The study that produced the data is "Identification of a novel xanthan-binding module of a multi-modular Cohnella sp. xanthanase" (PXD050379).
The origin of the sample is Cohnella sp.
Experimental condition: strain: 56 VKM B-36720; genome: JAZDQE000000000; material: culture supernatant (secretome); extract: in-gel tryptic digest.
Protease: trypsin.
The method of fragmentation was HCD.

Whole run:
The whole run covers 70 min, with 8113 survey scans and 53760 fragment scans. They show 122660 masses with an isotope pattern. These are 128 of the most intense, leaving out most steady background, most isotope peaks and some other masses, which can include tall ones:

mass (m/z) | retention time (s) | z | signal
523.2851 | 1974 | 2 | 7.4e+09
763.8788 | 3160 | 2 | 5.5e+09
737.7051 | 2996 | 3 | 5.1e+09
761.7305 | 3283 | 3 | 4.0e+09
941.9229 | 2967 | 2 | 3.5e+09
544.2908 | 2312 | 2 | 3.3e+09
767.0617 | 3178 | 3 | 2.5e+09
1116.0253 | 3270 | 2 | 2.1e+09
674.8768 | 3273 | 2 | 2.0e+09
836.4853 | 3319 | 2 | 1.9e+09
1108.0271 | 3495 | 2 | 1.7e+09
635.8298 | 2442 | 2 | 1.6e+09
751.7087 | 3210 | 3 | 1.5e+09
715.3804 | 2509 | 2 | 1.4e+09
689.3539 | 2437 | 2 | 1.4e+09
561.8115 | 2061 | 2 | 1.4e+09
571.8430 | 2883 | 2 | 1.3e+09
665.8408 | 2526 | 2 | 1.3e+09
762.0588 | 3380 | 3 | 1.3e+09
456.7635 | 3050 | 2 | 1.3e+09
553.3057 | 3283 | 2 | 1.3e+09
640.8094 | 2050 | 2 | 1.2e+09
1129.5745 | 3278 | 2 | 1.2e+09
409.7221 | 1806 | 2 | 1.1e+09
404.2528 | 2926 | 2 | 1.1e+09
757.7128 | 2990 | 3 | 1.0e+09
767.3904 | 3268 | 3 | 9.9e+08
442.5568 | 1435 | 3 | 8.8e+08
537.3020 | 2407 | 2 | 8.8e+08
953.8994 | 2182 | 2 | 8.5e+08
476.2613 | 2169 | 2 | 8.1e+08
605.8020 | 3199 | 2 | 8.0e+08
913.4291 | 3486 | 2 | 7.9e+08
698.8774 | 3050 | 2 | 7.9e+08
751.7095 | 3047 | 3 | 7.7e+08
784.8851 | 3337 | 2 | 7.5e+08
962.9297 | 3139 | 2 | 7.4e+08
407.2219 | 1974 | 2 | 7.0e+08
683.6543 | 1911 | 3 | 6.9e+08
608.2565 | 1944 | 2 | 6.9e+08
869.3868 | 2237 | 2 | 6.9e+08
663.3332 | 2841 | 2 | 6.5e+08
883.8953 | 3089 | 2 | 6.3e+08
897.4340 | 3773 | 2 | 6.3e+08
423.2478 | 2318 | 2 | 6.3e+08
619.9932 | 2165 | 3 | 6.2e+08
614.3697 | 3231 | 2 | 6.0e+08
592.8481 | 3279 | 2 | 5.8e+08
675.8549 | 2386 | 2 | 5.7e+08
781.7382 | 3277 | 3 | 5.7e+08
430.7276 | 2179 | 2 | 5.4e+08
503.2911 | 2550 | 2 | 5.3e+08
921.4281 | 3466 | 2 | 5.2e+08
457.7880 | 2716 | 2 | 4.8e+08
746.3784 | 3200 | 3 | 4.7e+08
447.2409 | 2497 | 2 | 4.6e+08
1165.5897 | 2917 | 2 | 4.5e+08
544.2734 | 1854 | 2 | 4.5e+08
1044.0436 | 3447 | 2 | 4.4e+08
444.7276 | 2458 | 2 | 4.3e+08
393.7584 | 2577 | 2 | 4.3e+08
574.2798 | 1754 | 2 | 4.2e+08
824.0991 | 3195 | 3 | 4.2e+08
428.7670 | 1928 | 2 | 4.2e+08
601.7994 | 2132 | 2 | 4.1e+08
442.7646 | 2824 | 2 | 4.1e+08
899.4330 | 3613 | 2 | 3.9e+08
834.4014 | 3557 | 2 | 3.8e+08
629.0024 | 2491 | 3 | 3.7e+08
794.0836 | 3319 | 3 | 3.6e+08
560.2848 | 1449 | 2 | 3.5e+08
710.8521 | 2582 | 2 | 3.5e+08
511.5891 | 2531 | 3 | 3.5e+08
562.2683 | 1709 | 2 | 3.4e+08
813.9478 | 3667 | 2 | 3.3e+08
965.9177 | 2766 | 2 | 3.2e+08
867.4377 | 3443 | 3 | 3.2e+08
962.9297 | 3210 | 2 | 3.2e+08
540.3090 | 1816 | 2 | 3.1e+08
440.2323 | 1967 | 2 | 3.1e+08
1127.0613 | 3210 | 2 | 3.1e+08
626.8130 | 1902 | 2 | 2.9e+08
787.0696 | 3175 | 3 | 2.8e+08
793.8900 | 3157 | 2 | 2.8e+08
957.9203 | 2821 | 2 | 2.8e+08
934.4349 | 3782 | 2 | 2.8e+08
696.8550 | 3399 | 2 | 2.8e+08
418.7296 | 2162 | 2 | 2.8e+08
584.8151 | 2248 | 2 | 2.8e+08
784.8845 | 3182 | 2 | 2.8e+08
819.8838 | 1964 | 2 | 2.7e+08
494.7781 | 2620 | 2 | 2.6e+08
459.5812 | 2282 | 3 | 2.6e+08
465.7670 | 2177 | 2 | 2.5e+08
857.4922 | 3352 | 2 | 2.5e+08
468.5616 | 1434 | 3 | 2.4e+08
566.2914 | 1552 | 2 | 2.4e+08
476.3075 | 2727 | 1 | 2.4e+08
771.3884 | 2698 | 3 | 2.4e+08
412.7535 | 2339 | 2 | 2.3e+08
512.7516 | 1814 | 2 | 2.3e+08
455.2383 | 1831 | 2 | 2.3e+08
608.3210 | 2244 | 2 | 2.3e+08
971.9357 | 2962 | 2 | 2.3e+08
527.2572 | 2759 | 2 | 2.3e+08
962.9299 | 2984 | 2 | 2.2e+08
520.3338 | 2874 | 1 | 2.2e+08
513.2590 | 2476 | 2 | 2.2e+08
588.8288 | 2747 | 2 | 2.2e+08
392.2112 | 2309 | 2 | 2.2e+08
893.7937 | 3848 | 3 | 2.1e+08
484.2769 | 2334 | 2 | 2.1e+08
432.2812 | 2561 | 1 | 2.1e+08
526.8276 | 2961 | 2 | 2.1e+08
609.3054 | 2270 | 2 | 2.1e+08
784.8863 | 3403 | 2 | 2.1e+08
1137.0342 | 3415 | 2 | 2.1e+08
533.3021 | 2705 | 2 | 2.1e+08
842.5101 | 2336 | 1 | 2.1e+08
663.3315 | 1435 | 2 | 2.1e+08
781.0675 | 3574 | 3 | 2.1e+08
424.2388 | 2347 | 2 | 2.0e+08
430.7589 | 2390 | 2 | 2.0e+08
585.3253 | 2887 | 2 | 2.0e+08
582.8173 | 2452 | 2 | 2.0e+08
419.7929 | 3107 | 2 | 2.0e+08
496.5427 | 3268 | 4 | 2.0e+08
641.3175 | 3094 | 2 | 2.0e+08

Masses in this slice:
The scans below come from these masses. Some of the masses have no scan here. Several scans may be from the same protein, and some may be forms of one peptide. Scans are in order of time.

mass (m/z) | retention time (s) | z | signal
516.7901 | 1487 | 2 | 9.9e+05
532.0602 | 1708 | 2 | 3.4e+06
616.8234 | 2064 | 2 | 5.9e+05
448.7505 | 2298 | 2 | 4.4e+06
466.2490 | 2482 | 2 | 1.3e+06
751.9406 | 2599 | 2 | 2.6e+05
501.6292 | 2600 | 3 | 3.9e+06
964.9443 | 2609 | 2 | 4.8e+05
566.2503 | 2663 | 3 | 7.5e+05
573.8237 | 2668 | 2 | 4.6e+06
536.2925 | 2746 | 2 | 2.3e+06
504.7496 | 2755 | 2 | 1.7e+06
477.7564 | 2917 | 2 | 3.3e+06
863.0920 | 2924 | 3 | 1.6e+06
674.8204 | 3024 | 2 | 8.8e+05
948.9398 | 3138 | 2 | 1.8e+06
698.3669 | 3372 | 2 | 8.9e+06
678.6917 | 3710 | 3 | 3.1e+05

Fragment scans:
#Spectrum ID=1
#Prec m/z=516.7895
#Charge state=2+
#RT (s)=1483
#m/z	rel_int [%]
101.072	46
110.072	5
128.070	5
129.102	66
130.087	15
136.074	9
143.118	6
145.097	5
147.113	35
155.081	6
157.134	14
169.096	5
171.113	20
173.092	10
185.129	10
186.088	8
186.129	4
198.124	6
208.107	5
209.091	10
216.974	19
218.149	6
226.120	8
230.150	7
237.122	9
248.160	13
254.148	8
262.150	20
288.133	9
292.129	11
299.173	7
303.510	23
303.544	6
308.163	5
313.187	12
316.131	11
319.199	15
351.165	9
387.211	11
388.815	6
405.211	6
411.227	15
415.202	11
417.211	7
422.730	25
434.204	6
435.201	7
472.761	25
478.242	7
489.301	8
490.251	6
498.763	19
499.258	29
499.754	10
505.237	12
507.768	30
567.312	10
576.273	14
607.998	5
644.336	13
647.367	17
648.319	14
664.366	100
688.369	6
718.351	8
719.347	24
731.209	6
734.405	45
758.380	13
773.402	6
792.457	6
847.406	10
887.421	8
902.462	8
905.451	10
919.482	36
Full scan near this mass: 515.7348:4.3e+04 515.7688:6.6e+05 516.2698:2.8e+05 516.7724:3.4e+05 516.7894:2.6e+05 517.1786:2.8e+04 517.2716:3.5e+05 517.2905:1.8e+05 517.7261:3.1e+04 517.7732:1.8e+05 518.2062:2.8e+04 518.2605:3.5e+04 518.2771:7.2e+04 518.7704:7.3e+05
What each peak is: nothing assigned
Peptide: unknown

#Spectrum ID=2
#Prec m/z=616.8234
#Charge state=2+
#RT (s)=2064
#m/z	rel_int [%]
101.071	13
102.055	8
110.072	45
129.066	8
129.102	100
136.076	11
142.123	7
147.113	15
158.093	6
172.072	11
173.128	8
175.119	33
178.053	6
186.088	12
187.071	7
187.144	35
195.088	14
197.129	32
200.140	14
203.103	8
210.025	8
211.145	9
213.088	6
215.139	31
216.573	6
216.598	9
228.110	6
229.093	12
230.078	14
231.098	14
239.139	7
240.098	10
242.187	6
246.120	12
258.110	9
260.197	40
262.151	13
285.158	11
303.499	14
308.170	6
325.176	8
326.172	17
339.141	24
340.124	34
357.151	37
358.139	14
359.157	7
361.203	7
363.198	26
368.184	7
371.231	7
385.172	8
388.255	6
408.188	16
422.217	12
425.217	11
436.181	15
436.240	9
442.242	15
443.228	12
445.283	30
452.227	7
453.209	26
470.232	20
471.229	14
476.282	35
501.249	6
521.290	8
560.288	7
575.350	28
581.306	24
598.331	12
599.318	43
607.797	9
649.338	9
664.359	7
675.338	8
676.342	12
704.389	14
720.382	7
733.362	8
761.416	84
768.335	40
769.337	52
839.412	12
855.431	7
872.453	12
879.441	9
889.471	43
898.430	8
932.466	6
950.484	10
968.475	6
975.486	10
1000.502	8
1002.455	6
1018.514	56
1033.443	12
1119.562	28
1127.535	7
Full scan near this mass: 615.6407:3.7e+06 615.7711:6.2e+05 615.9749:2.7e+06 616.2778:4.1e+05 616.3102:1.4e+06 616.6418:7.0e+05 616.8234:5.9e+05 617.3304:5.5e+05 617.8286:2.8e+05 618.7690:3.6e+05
What each peak is: 175.119 (y1) | 262.151 (y2) | 363.198 (y3) | 476.282 (y4) | 575.350 (y5) | 704.389 (y6) | 761.416 (y7) | 889.471 (y8) | 1018.514 (y9) | 1119.562 (y10) | 560.288 (y10²⁺) | 215.139 (b2) | 158.093 (y1-NH3) | 872.453 (y8-NH3) | 1000.502 (y9-H2O) | 501.249 (y9-NH3²⁺) | 197.129 (b2-H2O) | 326.172 (b3-H2O) | 187.144 (a2) | 359.157 (int TEQ) | 101.071 (imm. Q) | 102.055 (imm. E)
Peptide: ITEQGEVLTSR (strong, 90%)
Another precursor seems to contribute: HGINVQASAAKPYSMDR (3+, m/z 615.64): 195.088 (b2) | 308.170 (b3) | 422.217 (b4) | 649.338 (b6) | 720.382 (b7) | 768.335 (y6)

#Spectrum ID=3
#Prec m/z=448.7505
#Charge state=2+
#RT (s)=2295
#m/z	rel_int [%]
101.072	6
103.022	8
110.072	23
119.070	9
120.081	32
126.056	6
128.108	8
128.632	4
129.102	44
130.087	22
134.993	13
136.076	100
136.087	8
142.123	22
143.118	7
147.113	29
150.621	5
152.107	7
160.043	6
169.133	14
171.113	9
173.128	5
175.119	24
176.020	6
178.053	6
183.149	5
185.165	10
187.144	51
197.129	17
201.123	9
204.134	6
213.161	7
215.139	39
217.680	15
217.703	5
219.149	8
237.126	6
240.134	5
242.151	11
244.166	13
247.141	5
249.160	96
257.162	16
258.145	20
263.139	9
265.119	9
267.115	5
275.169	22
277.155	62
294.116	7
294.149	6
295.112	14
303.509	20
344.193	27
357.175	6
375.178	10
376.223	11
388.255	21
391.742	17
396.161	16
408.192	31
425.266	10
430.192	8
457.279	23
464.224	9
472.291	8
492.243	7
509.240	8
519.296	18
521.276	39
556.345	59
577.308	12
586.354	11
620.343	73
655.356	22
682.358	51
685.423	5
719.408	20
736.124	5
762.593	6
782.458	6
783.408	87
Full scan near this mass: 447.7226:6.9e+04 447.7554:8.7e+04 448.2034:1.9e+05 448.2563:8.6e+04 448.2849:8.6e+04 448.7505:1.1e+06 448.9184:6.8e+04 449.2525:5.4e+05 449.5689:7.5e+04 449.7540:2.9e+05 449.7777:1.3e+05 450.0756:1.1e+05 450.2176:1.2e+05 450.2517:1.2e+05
What each peak is: 147.113 (y1) | 275.169 (y2) | 388.255 (y3) | 519.296 (y4) | 682.358 (y5) | 783.408 (y6) | 215.139 (b2) | 509.240 (b4) | 129.102 (y1-H2O) | 130.087 (y1-NH3) | 257.162 (y2-H2O) | 258.145 (y2-NH3) | 197.129 (b2-H2O) | 187.144 (a2) | 396.161 (int TYM) | 408.192 (int YMI) | 101.072 (imm. Q) | 136.076 (imm. Y)
Peptide: ITYMIQK (very strong, 99%)

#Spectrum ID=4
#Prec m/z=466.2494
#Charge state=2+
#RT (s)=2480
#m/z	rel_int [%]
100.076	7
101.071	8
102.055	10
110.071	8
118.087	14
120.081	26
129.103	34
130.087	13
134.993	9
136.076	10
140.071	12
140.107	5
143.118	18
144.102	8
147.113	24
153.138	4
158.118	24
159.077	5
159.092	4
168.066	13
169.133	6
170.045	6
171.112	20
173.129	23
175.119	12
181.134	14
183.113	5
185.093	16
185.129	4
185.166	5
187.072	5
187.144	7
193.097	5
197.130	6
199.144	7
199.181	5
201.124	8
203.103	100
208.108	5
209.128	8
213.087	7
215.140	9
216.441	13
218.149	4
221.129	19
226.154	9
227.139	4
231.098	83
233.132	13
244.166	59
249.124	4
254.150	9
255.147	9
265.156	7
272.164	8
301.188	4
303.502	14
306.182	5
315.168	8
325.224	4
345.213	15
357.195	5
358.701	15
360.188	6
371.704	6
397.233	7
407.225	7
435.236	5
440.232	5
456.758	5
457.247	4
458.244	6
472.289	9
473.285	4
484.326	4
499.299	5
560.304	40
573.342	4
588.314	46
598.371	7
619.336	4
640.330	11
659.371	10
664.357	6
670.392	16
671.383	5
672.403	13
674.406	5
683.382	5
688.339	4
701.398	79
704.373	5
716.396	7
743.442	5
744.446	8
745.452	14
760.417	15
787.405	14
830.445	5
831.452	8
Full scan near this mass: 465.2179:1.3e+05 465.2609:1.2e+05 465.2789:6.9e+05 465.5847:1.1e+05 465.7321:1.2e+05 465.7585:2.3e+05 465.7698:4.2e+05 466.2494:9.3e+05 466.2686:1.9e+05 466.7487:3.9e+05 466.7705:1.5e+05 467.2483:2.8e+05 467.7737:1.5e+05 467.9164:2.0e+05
What each peak is: 147.113 (y1) | 244.166 (y2) | 345.213 (y3) | 588.314 (y5) | 701.398 (y6) | 830.445 (y7) | 231.098 (b2) | 129.103 (y1-H2O) | 130.087 (y1-NH3) | 226.154 (y2-H2O) | 227.139 (y2-NH3) | 683.382 (y6-H2O) | 213.087 (b2-H2O) | 203.103 (a2) | 457.247 (p-H2O²⁺) | 357.195 (int LGW) | 458.244 (int LGWT) | 102.055 (imm. E) | 159.092 (imm. W)
Peptide: TELGWTPK (very strong, 99%)

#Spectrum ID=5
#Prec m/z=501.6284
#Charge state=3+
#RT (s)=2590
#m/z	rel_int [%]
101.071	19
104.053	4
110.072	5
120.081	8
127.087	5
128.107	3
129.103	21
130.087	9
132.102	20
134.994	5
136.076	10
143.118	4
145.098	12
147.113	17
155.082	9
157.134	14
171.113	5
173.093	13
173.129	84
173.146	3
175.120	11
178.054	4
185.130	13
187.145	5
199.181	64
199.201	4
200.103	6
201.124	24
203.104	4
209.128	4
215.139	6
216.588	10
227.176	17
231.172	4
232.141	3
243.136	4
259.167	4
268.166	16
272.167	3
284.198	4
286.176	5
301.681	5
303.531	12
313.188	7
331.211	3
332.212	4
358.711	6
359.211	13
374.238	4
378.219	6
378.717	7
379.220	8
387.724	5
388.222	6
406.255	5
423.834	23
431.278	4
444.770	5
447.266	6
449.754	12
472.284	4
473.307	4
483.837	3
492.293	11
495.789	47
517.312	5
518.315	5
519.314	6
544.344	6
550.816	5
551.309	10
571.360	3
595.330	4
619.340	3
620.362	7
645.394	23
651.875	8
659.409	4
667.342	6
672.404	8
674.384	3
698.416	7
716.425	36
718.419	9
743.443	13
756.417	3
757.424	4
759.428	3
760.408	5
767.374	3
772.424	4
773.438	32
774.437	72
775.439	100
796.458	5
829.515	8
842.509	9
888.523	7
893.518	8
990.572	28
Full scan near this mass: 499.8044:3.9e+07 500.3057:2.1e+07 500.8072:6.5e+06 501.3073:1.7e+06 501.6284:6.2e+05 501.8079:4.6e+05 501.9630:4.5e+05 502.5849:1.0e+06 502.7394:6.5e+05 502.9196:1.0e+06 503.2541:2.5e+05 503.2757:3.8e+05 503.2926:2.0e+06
What each peak is: 147.113 (y1) | 659.409 (y7) | 796.458 (y8) | 893.518 (y9) | 447.266 (y9²⁺) | 990.572 (y10) | 495.789 (y10²⁺) | 595.330 (y12²⁺) | 651.875 (y13²⁺) | 201.124 (b2) | 129.103 (y1-H2O) | 130.087 (y1-NH3) | 550.816 (y11-H2O²⁺) | 551.309 (y11-NH3²⁺) | 173.129 (a2) | 313.188 (int LAQ) | 101.071 (imm. Q) | 110.072 (imm. H)
Peptide: SILAQPPHTIGAGIK (very strong, 99%)

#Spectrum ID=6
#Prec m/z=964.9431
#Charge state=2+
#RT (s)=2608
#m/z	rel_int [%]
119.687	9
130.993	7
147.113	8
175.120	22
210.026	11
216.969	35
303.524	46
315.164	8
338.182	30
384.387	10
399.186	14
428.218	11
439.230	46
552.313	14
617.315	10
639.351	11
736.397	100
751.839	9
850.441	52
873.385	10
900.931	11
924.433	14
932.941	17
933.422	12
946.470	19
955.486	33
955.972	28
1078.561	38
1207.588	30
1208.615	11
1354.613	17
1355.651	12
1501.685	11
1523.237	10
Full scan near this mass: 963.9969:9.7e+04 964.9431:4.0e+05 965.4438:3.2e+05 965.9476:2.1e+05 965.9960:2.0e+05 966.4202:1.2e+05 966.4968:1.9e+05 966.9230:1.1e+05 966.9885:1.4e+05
What each peak is: 175.120 (y1) | 338.182 (y2) | 439.230 (y3) | 552.313 (y4) | 639.351 (y5) | 736.397 (y6) | 850.441 (y7) | 1078.561 (y9) | 1207.588 (y10) | 1354.613 (y11) | 1501.685 (y12) | 428.218 (b4) | 932.941 (p-CH4SO²⁺)
Peptide: IANEM[+15.9949]M[+15.9949]ELDNPSLTYR (very strong, 99%)

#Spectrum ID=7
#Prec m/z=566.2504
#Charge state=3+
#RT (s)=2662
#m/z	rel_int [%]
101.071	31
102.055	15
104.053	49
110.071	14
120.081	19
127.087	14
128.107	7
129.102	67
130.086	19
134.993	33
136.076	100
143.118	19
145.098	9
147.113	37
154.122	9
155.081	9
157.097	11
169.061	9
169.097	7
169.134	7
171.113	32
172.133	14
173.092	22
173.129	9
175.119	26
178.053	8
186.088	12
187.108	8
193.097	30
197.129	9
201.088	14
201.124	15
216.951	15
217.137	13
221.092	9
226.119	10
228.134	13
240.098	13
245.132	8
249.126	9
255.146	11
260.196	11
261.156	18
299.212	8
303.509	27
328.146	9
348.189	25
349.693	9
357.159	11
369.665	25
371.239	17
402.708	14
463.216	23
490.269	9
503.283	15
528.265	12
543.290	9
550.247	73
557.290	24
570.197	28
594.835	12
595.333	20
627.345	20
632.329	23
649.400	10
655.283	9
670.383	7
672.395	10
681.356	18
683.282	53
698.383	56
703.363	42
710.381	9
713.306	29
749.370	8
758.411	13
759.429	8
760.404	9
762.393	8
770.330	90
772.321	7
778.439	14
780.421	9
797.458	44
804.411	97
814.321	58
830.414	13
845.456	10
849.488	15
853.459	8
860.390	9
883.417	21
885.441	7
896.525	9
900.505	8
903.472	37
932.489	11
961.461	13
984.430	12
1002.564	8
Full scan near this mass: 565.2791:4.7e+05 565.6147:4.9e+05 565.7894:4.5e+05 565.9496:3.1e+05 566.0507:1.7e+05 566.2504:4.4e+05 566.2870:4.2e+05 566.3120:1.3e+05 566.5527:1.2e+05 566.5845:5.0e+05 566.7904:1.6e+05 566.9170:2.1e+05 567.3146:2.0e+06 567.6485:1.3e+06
What each peak is: 147.113 (y1) | 261.156 (y2) | 348.189 (y3) | 463.216 (y4) | 550.247 (y5) | 713.306 (y6) | 357.159 (y6²⁺) | 770.330 (y7) | 883.417 (y8) | 570.197 (b5) | 683.282 (b6) | 814.321 (b7) | 984.430 (b9) | 129.102 (y1-H2O) | 130.086 (y1-NH3) | 655.283 (a6) | 102.055 (imm. E) | 104.053 (imm. M) | 110.071 (imm. H) | 136.076 (imm. Y)
Peptide: GDMHEIMLGYSDSNK (very strong, 99%)

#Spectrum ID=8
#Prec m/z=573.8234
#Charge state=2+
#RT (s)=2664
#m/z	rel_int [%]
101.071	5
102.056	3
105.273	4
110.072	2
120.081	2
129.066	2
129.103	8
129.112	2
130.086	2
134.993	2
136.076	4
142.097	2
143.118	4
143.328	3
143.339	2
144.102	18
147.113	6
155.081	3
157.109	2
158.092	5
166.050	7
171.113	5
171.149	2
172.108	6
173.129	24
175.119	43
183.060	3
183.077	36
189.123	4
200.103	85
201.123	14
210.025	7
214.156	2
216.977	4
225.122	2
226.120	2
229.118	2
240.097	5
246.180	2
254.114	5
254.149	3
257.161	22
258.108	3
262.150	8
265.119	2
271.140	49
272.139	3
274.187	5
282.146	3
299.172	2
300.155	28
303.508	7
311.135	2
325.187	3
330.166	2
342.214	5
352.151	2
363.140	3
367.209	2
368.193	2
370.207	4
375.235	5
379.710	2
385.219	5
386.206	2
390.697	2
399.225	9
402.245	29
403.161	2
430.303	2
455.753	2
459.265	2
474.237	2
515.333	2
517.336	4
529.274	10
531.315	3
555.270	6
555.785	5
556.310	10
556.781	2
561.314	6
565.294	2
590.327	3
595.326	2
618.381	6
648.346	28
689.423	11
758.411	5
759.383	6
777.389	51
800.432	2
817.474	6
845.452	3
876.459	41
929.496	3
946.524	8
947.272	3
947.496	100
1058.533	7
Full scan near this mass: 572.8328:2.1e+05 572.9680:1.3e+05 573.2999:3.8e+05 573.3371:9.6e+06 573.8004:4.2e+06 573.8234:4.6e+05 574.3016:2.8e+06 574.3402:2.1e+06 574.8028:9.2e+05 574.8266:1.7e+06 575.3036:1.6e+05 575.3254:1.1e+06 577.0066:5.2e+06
What each peak is: 147.113 (y1) | 246.180 (y2) | 430.303 (y4) | 517.336 (y5) | 618.381 (y6) | 689.423 (y7) | 817.474 (y8) | 946.524 (y9) | 201.123 (b2) | 330.166 (b3) | 129.103 (y1-H2O) | 130.086 (y1-NH3) | 929.496 (y9-NH3) | 173.129 (a2) | 101.071 (imm. Q) | 102.056 (imm. E)
Peptide: SLEQATSALVK (strong, 90%)

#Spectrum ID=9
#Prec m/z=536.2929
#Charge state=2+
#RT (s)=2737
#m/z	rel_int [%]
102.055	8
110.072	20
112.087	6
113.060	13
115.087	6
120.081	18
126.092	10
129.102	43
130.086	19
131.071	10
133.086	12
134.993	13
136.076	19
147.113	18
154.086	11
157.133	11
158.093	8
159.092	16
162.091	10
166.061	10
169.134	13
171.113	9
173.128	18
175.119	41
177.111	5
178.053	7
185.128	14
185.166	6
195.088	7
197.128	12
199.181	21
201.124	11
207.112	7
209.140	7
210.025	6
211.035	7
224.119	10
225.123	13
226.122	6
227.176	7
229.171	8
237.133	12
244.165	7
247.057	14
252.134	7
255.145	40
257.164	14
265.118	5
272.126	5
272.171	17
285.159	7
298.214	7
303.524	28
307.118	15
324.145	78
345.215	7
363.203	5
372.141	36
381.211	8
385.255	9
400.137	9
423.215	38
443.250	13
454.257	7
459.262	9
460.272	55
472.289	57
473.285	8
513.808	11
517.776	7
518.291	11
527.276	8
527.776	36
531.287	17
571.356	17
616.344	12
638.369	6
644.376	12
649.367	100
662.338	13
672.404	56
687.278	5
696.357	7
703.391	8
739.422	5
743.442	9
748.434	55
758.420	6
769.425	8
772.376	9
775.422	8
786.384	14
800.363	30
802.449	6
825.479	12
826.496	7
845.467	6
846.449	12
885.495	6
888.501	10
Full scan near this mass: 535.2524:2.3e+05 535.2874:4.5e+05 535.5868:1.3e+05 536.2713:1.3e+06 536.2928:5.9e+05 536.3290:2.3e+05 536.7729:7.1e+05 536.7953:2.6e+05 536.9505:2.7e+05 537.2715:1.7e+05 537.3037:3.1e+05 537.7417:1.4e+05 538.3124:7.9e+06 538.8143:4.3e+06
What each peak is: 175.119 (y1) | 649.367 (y5) | 748.434 (y6) | 885.495 (y7) | 443.250 (y7²⁺) | 324.145 (b2) | 423.215 (b3) | 158.093 (y1-NH3) | 527.776 (p-NH3²⁺) | 110.072 (imm. H) | 112.087 (imm. R-NH3) | 136.076 (imm. Y) | 159.092 (imm. W)
Peptide: WHVPTYLR (weak, 50%) or other (weak, 50%)

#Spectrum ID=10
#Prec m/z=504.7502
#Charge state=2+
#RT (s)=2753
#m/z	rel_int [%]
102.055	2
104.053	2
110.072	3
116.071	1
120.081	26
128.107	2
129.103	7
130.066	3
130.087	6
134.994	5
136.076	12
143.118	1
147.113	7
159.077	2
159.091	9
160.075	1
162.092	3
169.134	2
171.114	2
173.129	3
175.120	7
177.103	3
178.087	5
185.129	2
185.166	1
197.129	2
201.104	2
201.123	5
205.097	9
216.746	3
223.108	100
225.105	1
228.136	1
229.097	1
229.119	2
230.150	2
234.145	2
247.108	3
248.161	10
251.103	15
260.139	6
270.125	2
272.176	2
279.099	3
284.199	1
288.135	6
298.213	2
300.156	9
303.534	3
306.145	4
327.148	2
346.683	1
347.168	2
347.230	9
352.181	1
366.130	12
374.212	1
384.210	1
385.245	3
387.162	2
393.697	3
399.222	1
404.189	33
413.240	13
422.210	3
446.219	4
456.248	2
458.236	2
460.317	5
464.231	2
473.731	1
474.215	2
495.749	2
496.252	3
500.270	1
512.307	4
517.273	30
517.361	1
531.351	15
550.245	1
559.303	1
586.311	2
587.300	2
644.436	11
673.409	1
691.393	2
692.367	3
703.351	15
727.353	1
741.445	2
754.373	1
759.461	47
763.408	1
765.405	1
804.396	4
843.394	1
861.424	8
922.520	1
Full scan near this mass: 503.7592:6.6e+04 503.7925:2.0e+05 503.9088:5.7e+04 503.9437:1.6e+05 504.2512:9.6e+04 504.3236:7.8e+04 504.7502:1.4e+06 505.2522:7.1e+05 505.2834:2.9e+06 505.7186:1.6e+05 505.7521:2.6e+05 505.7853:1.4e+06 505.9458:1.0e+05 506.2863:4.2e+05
What each peak is: 175.120 (y1) | 347.168 (y3) | 404.189 (y4) | 517.273 (y5) | 703.351 (y6) | 352.181 (y6²⁺) | 804.396 (y7) | 861.424 (y8) | 205.097 (b2) | 306.145 (b3) | 387.162 (y4-NH3) | 393.697 (y7-H2O²⁺) | 422.210 (y8-H2O²⁺) | 288.135 (b3-H2O) | 474.215 (b4-H2O) | 587.300 (b5-H2O) | 177.103 (a2) | 495.749 (p-H2O²⁺) | 228.136 (int IGG) | 120.081 (imm. F) | 159.091 (imm. W)
Peptide: FGTWIGGDR (very strong, 99%)
Another precursor seems to contribute: SYDIALVTK (2+, m/z 505.28): 147.113 (y1) | 248.161 (y2) | 251.103 (b2) | 347.230 (y3) | 366.130 (b3) | 460.317 (y4) | 531.351 (y5) | 644.436 (y6) | 759.461 (y7) | 922.520 (y8)

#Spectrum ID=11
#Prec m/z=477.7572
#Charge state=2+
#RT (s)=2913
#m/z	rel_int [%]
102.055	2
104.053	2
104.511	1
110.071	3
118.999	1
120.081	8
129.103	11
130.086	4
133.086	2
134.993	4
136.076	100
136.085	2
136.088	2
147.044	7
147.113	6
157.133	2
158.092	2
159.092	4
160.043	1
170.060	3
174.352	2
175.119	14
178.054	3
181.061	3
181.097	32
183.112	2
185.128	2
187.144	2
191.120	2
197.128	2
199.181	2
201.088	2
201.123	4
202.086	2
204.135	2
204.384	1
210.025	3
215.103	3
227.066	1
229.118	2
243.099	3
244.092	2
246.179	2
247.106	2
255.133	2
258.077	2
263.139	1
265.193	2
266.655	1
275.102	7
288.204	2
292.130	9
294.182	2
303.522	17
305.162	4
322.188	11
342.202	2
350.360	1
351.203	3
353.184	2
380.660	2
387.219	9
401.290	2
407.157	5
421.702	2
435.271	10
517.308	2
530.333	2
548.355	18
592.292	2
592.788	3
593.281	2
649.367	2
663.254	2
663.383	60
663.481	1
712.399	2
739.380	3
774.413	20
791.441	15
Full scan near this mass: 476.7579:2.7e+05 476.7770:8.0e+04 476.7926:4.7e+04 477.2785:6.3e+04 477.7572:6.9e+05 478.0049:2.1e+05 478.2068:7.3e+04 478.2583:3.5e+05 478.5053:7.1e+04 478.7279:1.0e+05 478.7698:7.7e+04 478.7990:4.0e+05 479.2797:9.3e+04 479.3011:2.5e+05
What each peak is: 175.119 (y1) | 322.188 (y2) | 435.271 (y3) | 548.355 (y4) | 663.383 (y5) | 791.441 (y6) | 292.130 (b2) | 407.157 (b3) | 158.092 (y1-NH3) | 305.162 (y2-NH3) | 774.413 (y6-NH3) | 387.219 (y6-H2O²⁺) | 275.102 (b2-NH3) | 201.123 (int DL-CO) | 229.118 (int DL) | 244.092 (int QD) | 342.202 (int DLI) | 120.081 (imm. F) | 136.076 (imm. Y)
Peptide: YQDLIFR (very strong, 99%)

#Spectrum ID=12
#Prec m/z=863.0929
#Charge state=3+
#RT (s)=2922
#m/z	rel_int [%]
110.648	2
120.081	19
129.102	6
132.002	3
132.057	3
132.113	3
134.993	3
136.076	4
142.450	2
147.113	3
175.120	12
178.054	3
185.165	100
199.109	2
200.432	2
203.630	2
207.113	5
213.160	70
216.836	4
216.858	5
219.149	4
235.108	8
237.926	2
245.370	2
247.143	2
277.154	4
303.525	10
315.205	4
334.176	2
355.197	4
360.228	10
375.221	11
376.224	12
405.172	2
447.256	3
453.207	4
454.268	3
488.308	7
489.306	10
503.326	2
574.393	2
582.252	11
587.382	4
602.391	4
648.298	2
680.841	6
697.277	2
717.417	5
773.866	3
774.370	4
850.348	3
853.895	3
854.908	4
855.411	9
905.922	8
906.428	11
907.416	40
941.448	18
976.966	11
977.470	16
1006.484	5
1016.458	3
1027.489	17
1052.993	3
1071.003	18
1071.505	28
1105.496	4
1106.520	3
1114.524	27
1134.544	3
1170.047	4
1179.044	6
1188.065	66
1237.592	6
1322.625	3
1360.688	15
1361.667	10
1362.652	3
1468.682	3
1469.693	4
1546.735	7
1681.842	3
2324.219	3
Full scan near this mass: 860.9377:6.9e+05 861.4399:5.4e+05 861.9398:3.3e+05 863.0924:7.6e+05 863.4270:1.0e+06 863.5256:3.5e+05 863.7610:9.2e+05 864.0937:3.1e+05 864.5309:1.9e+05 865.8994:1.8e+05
What each peak is: 175.120 (y1) | 453.207 (y3) | 582.252 (y4) | 697.277 (y5) | 907.416 (y7) | 1006.484 (y8) | 1360.688 (y11) | 680.841 (y11²⁺) | 1546.735 (y13) | 773.866 (y13²⁺) | 855.411 (y14²⁺) | 905.922 (y15²⁺) | 941.448 (y16²⁺) | 976.966 (y17²⁺) | 1027.489 (y18²⁺) | 1071.003 (y19²⁺) | 1114.524 (y20²⁺) | 1188.065 (y21²⁺) | 1237.592 (y22²⁺) | 213.160 (b2) | 360.228 (b3) | 447.256 (b4) | 1179.044 (y21-H2O²⁺) | 185.165 (a2) | 207.113 (int FS-CO) | 219.149 (int VF-CO) | 235.108 (int FS) | 247.143 (int VF) | 334.176 (int VFS) | 355.197 (int PEK) | 454.268 (int PEKV) | 120.081 (imm. F) | 136.076 (imm. Y) | 774.370 (y13²⁺ isotope) | 906.428 (y15²⁺ isotope) | 977.470 (y17²⁺ isotope) | 1071.505 (y19²⁺ isotope)
Peptide: IVFSSTAATYGEPEKVPIDEYDR (very strong, 99%)

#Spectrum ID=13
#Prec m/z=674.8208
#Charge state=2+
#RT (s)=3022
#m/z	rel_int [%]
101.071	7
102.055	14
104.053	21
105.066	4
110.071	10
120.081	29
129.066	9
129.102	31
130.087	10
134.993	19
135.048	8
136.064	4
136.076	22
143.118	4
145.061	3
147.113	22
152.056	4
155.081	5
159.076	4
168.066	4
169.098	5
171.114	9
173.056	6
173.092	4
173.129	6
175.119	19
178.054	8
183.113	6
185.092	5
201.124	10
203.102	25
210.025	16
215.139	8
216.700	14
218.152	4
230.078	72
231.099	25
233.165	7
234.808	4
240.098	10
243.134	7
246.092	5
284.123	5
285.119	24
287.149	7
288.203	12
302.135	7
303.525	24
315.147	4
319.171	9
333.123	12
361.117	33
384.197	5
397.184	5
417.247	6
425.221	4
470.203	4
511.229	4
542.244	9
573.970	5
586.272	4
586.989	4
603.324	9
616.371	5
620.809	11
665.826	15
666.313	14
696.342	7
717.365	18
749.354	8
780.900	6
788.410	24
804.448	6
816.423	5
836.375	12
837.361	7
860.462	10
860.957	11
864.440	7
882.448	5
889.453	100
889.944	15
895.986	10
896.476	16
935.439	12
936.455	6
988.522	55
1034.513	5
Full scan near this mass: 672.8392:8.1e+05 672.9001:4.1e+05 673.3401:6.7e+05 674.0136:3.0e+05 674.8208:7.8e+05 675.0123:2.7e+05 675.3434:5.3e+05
What each peak is: 175.119 (y1) | 288.203 (y2) | 417.247 (y3) | 603.324 (y4) | 717.365 (y5) | 788.410 (y6) | 889.453 (y7) | 988.522 (y8) | 173.056 (b2) | 230.078 (b3) | 361.117 (b4) | 145.061 (a2) | 333.123 (a4) | 666.313 (p-NH3²⁺) | 246.092 (int GGM) | 102.055 (imm. E) | 104.053 (imm. M)
Peptide: DGGMVTANWELR (very strong, 99%)

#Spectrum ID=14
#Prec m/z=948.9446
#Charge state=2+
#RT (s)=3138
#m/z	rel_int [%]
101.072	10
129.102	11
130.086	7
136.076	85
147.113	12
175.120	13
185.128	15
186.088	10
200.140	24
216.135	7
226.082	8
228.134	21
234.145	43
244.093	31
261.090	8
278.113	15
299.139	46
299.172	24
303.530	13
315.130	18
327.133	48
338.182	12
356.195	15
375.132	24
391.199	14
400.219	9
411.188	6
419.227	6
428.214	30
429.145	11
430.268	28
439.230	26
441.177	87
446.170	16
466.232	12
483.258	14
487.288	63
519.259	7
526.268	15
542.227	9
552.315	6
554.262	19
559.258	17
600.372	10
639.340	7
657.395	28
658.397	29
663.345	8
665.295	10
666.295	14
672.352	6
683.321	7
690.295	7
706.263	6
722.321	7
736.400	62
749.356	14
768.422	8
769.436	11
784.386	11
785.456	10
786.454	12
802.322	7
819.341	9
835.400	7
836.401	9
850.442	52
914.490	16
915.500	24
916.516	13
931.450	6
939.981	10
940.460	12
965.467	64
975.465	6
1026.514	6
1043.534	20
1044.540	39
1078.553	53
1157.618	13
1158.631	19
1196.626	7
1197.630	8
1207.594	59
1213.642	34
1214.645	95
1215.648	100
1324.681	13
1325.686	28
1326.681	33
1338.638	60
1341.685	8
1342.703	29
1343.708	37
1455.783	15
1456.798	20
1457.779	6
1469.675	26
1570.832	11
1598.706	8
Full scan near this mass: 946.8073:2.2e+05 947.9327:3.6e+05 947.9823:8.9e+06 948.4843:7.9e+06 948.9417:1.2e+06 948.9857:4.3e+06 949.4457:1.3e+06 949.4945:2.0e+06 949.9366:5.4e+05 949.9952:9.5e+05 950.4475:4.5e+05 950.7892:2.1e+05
Compared with scan 6, this peptide measures about 32.00 Da lighter. Shared peaks include scan 6's y2, y3, y4, y5, y6, y7, y9 and y10. Shifted by that mass: that scan's y12 to 1469.675.
What each peak is: 175.120 (y1) | 338.182 (y2) | 439.230 (y3) | 552.315 (y4) | 639.340 (y5) | 736.400 (y6) | 850.442 (y7) | 965.467 (y8) | 1078.553 (y9) | 1207.594 (y10) | 1338.638 (y11) | 1469.675 (y12) | 1598.706 (y13) | 185.128 (b2) | 299.172 (b3) | 428.214 (b4) | 559.258 (b5) | 690.295 (b6) | 819.341 (b7) | 411.188 (b4-NH3) | 542.227 (b5-NH3) | 400.219 (a4) | 315.130 (int ANE) | 375.132 (int NEM) | 446.170 (int ANEM) | 136.076 (imm. Y)
Peptide: IANEMMELDNPSLTYR (very strong, 99%)
Another precursor seems to contribute: YYNLQGLEEQGLGPVSK (2+, m/z 947.98): 147.113 (y1) | 234.145 (y2) | 327.133 (b2) | 430.268 (y4) | 441.177 (b3) | 487.288 (y5) | 554.262 (b4) | 600.372 (y6) | 657.395 (y7) | 785.456 (y8) | 914.490 (y9) | 1043.534 (y10) | 1213.642 (y12)

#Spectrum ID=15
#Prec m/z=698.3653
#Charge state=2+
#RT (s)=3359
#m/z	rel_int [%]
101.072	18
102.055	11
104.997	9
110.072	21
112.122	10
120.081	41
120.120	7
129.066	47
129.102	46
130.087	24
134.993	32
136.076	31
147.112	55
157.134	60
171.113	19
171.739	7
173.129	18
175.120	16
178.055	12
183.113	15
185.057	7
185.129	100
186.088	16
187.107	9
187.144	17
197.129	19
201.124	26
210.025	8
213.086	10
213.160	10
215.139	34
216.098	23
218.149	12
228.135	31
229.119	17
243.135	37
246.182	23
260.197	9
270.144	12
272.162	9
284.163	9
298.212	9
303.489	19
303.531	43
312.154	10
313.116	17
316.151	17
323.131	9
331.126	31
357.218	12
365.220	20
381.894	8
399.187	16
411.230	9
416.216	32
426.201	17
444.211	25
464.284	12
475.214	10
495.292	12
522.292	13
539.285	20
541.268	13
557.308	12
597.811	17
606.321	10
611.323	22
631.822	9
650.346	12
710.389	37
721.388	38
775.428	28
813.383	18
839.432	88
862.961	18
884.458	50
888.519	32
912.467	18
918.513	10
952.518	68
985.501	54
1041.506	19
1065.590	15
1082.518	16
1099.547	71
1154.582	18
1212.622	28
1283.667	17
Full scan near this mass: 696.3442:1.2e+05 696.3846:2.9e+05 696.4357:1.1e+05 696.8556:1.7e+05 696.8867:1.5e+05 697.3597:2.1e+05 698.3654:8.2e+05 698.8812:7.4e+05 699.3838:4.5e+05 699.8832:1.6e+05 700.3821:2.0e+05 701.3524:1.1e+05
What each peak is: 147.112 (y1) | 218.149 (y2) | 365.220 (y3) | 464.284 (y4) | 611.323 (y5) | 710.389 (y6) | 839.432 (y7) | 952.518 (y8) | 1065.590 (y9) | 129.066 (b2) | 216.098 (b3) | 331.126 (b4) | 444.211 (b5) | 129.102 (y1-H2O) | 130.087 (y1-NH3) | 201.124 (y2-NH3) | 888.519 (y8-CH4SO) | 313.116 (b4-H2O) | 426.201 (b5-H2O) | 539.285 (b6-H2O) | 101.072 (a2) | 416.216 (a5) | 316.151 (int SDL) | 102.055 (imm. E) | 120.081 (imm. F)
Peptide: GASDLLEVM[+15.9949]VFAK (very strong, 99%)

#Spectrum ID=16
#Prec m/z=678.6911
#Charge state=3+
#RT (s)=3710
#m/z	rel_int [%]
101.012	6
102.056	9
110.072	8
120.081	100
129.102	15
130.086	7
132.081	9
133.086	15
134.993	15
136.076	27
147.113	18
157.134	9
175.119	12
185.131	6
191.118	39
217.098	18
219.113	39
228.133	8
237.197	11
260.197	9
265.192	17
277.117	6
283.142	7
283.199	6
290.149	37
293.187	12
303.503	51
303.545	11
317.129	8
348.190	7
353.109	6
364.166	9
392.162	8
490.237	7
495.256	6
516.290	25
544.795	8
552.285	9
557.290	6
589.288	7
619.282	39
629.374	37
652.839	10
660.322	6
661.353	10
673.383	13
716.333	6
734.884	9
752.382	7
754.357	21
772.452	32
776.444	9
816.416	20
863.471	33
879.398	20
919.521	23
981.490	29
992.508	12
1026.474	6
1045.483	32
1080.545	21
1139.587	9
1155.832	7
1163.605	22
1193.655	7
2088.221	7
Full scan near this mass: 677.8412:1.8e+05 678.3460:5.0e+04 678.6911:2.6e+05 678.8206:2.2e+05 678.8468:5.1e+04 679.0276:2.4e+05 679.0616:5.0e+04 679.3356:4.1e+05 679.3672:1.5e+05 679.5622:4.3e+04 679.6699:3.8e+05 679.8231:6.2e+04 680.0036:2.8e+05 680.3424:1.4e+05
What each peak is: 175.119 (y1) | 754.357 (y6) | 981.490 (y8) | 1080.545 (y9) | 661.353 (y11²⁺) | 734.884 (y12²⁺) | 816.416 (y13²⁺) | 219.113 (b2) | 290.149 (b3) | 652.839 (y11-NH3²⁺) | 191.118 (a2) | 348.190 (int AIY) | 495.256 (int FAIY) | 552.285 (int IYFQ) | 102.056 (imm. E) | 110.072 (imm. H) | 120.081 (imm. F) | 136.076 (imm. Y)
Peptide: AFAIYFQLVNIAEQNHR (very strong, 99%)

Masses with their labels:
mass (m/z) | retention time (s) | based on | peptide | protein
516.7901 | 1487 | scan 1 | unlabelled | -
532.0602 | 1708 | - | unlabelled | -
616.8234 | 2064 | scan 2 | ITEQGEVLTSR | ppc
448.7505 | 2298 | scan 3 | ITYMIQK | ppc
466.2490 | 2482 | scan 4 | TELGWTPK | galE
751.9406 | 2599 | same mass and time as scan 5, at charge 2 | SILAQPPHTIGAGIK | ppc
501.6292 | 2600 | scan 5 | SILAQPPHTIGAGIK | ppc
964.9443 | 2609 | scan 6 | IANEM[+15.9949]M[+15.9949]ELDNPSLTYR | ppc
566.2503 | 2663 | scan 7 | GDMHEIMLGYSDSNK | ppc
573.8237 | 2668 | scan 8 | SLEQATSALVK | ppc
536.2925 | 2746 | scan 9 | WHVPTYLR (uncertain) | ppc, if the peptide is right
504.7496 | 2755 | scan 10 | FGTWIGGDR | ppc
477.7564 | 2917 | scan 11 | YQDLIFR | ppc
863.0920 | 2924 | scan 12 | IVFSSTAATYGEPEKVPIDEYDR | galE
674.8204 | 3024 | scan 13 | DGGMVTANWELR | ppc
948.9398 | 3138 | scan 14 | IANEMMELDNPSLTYR | ppc
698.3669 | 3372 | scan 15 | GASDLLEVM[+15.9949]VFAK | ppc
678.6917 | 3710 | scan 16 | AFAIYFQLVNIAEQNHR | ppc

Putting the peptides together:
- Scans 2, 3, 5, 6, 7, 8, 10, 11, 13, 14, 15 and 16: 11 peptides of Phosphoenolpyruvate carboxylase (ppc, A0ABT6TCB8, Cohnella hashimotonis). These scans cover residues 83-99, 168-183, 259-267, 347-353, 507-519, 572-598, 635-660, 670-680 and 713-719 of its 930 residues. Scan 9 may belong here too.
- Scans 4 and 12: 2 peptides of UDP-glucose 4-epimerase (galE, A0ABT6TL47, Cohnella hashimotonis). These scans cover residues 111-133 and 297-304 of its 328 residues.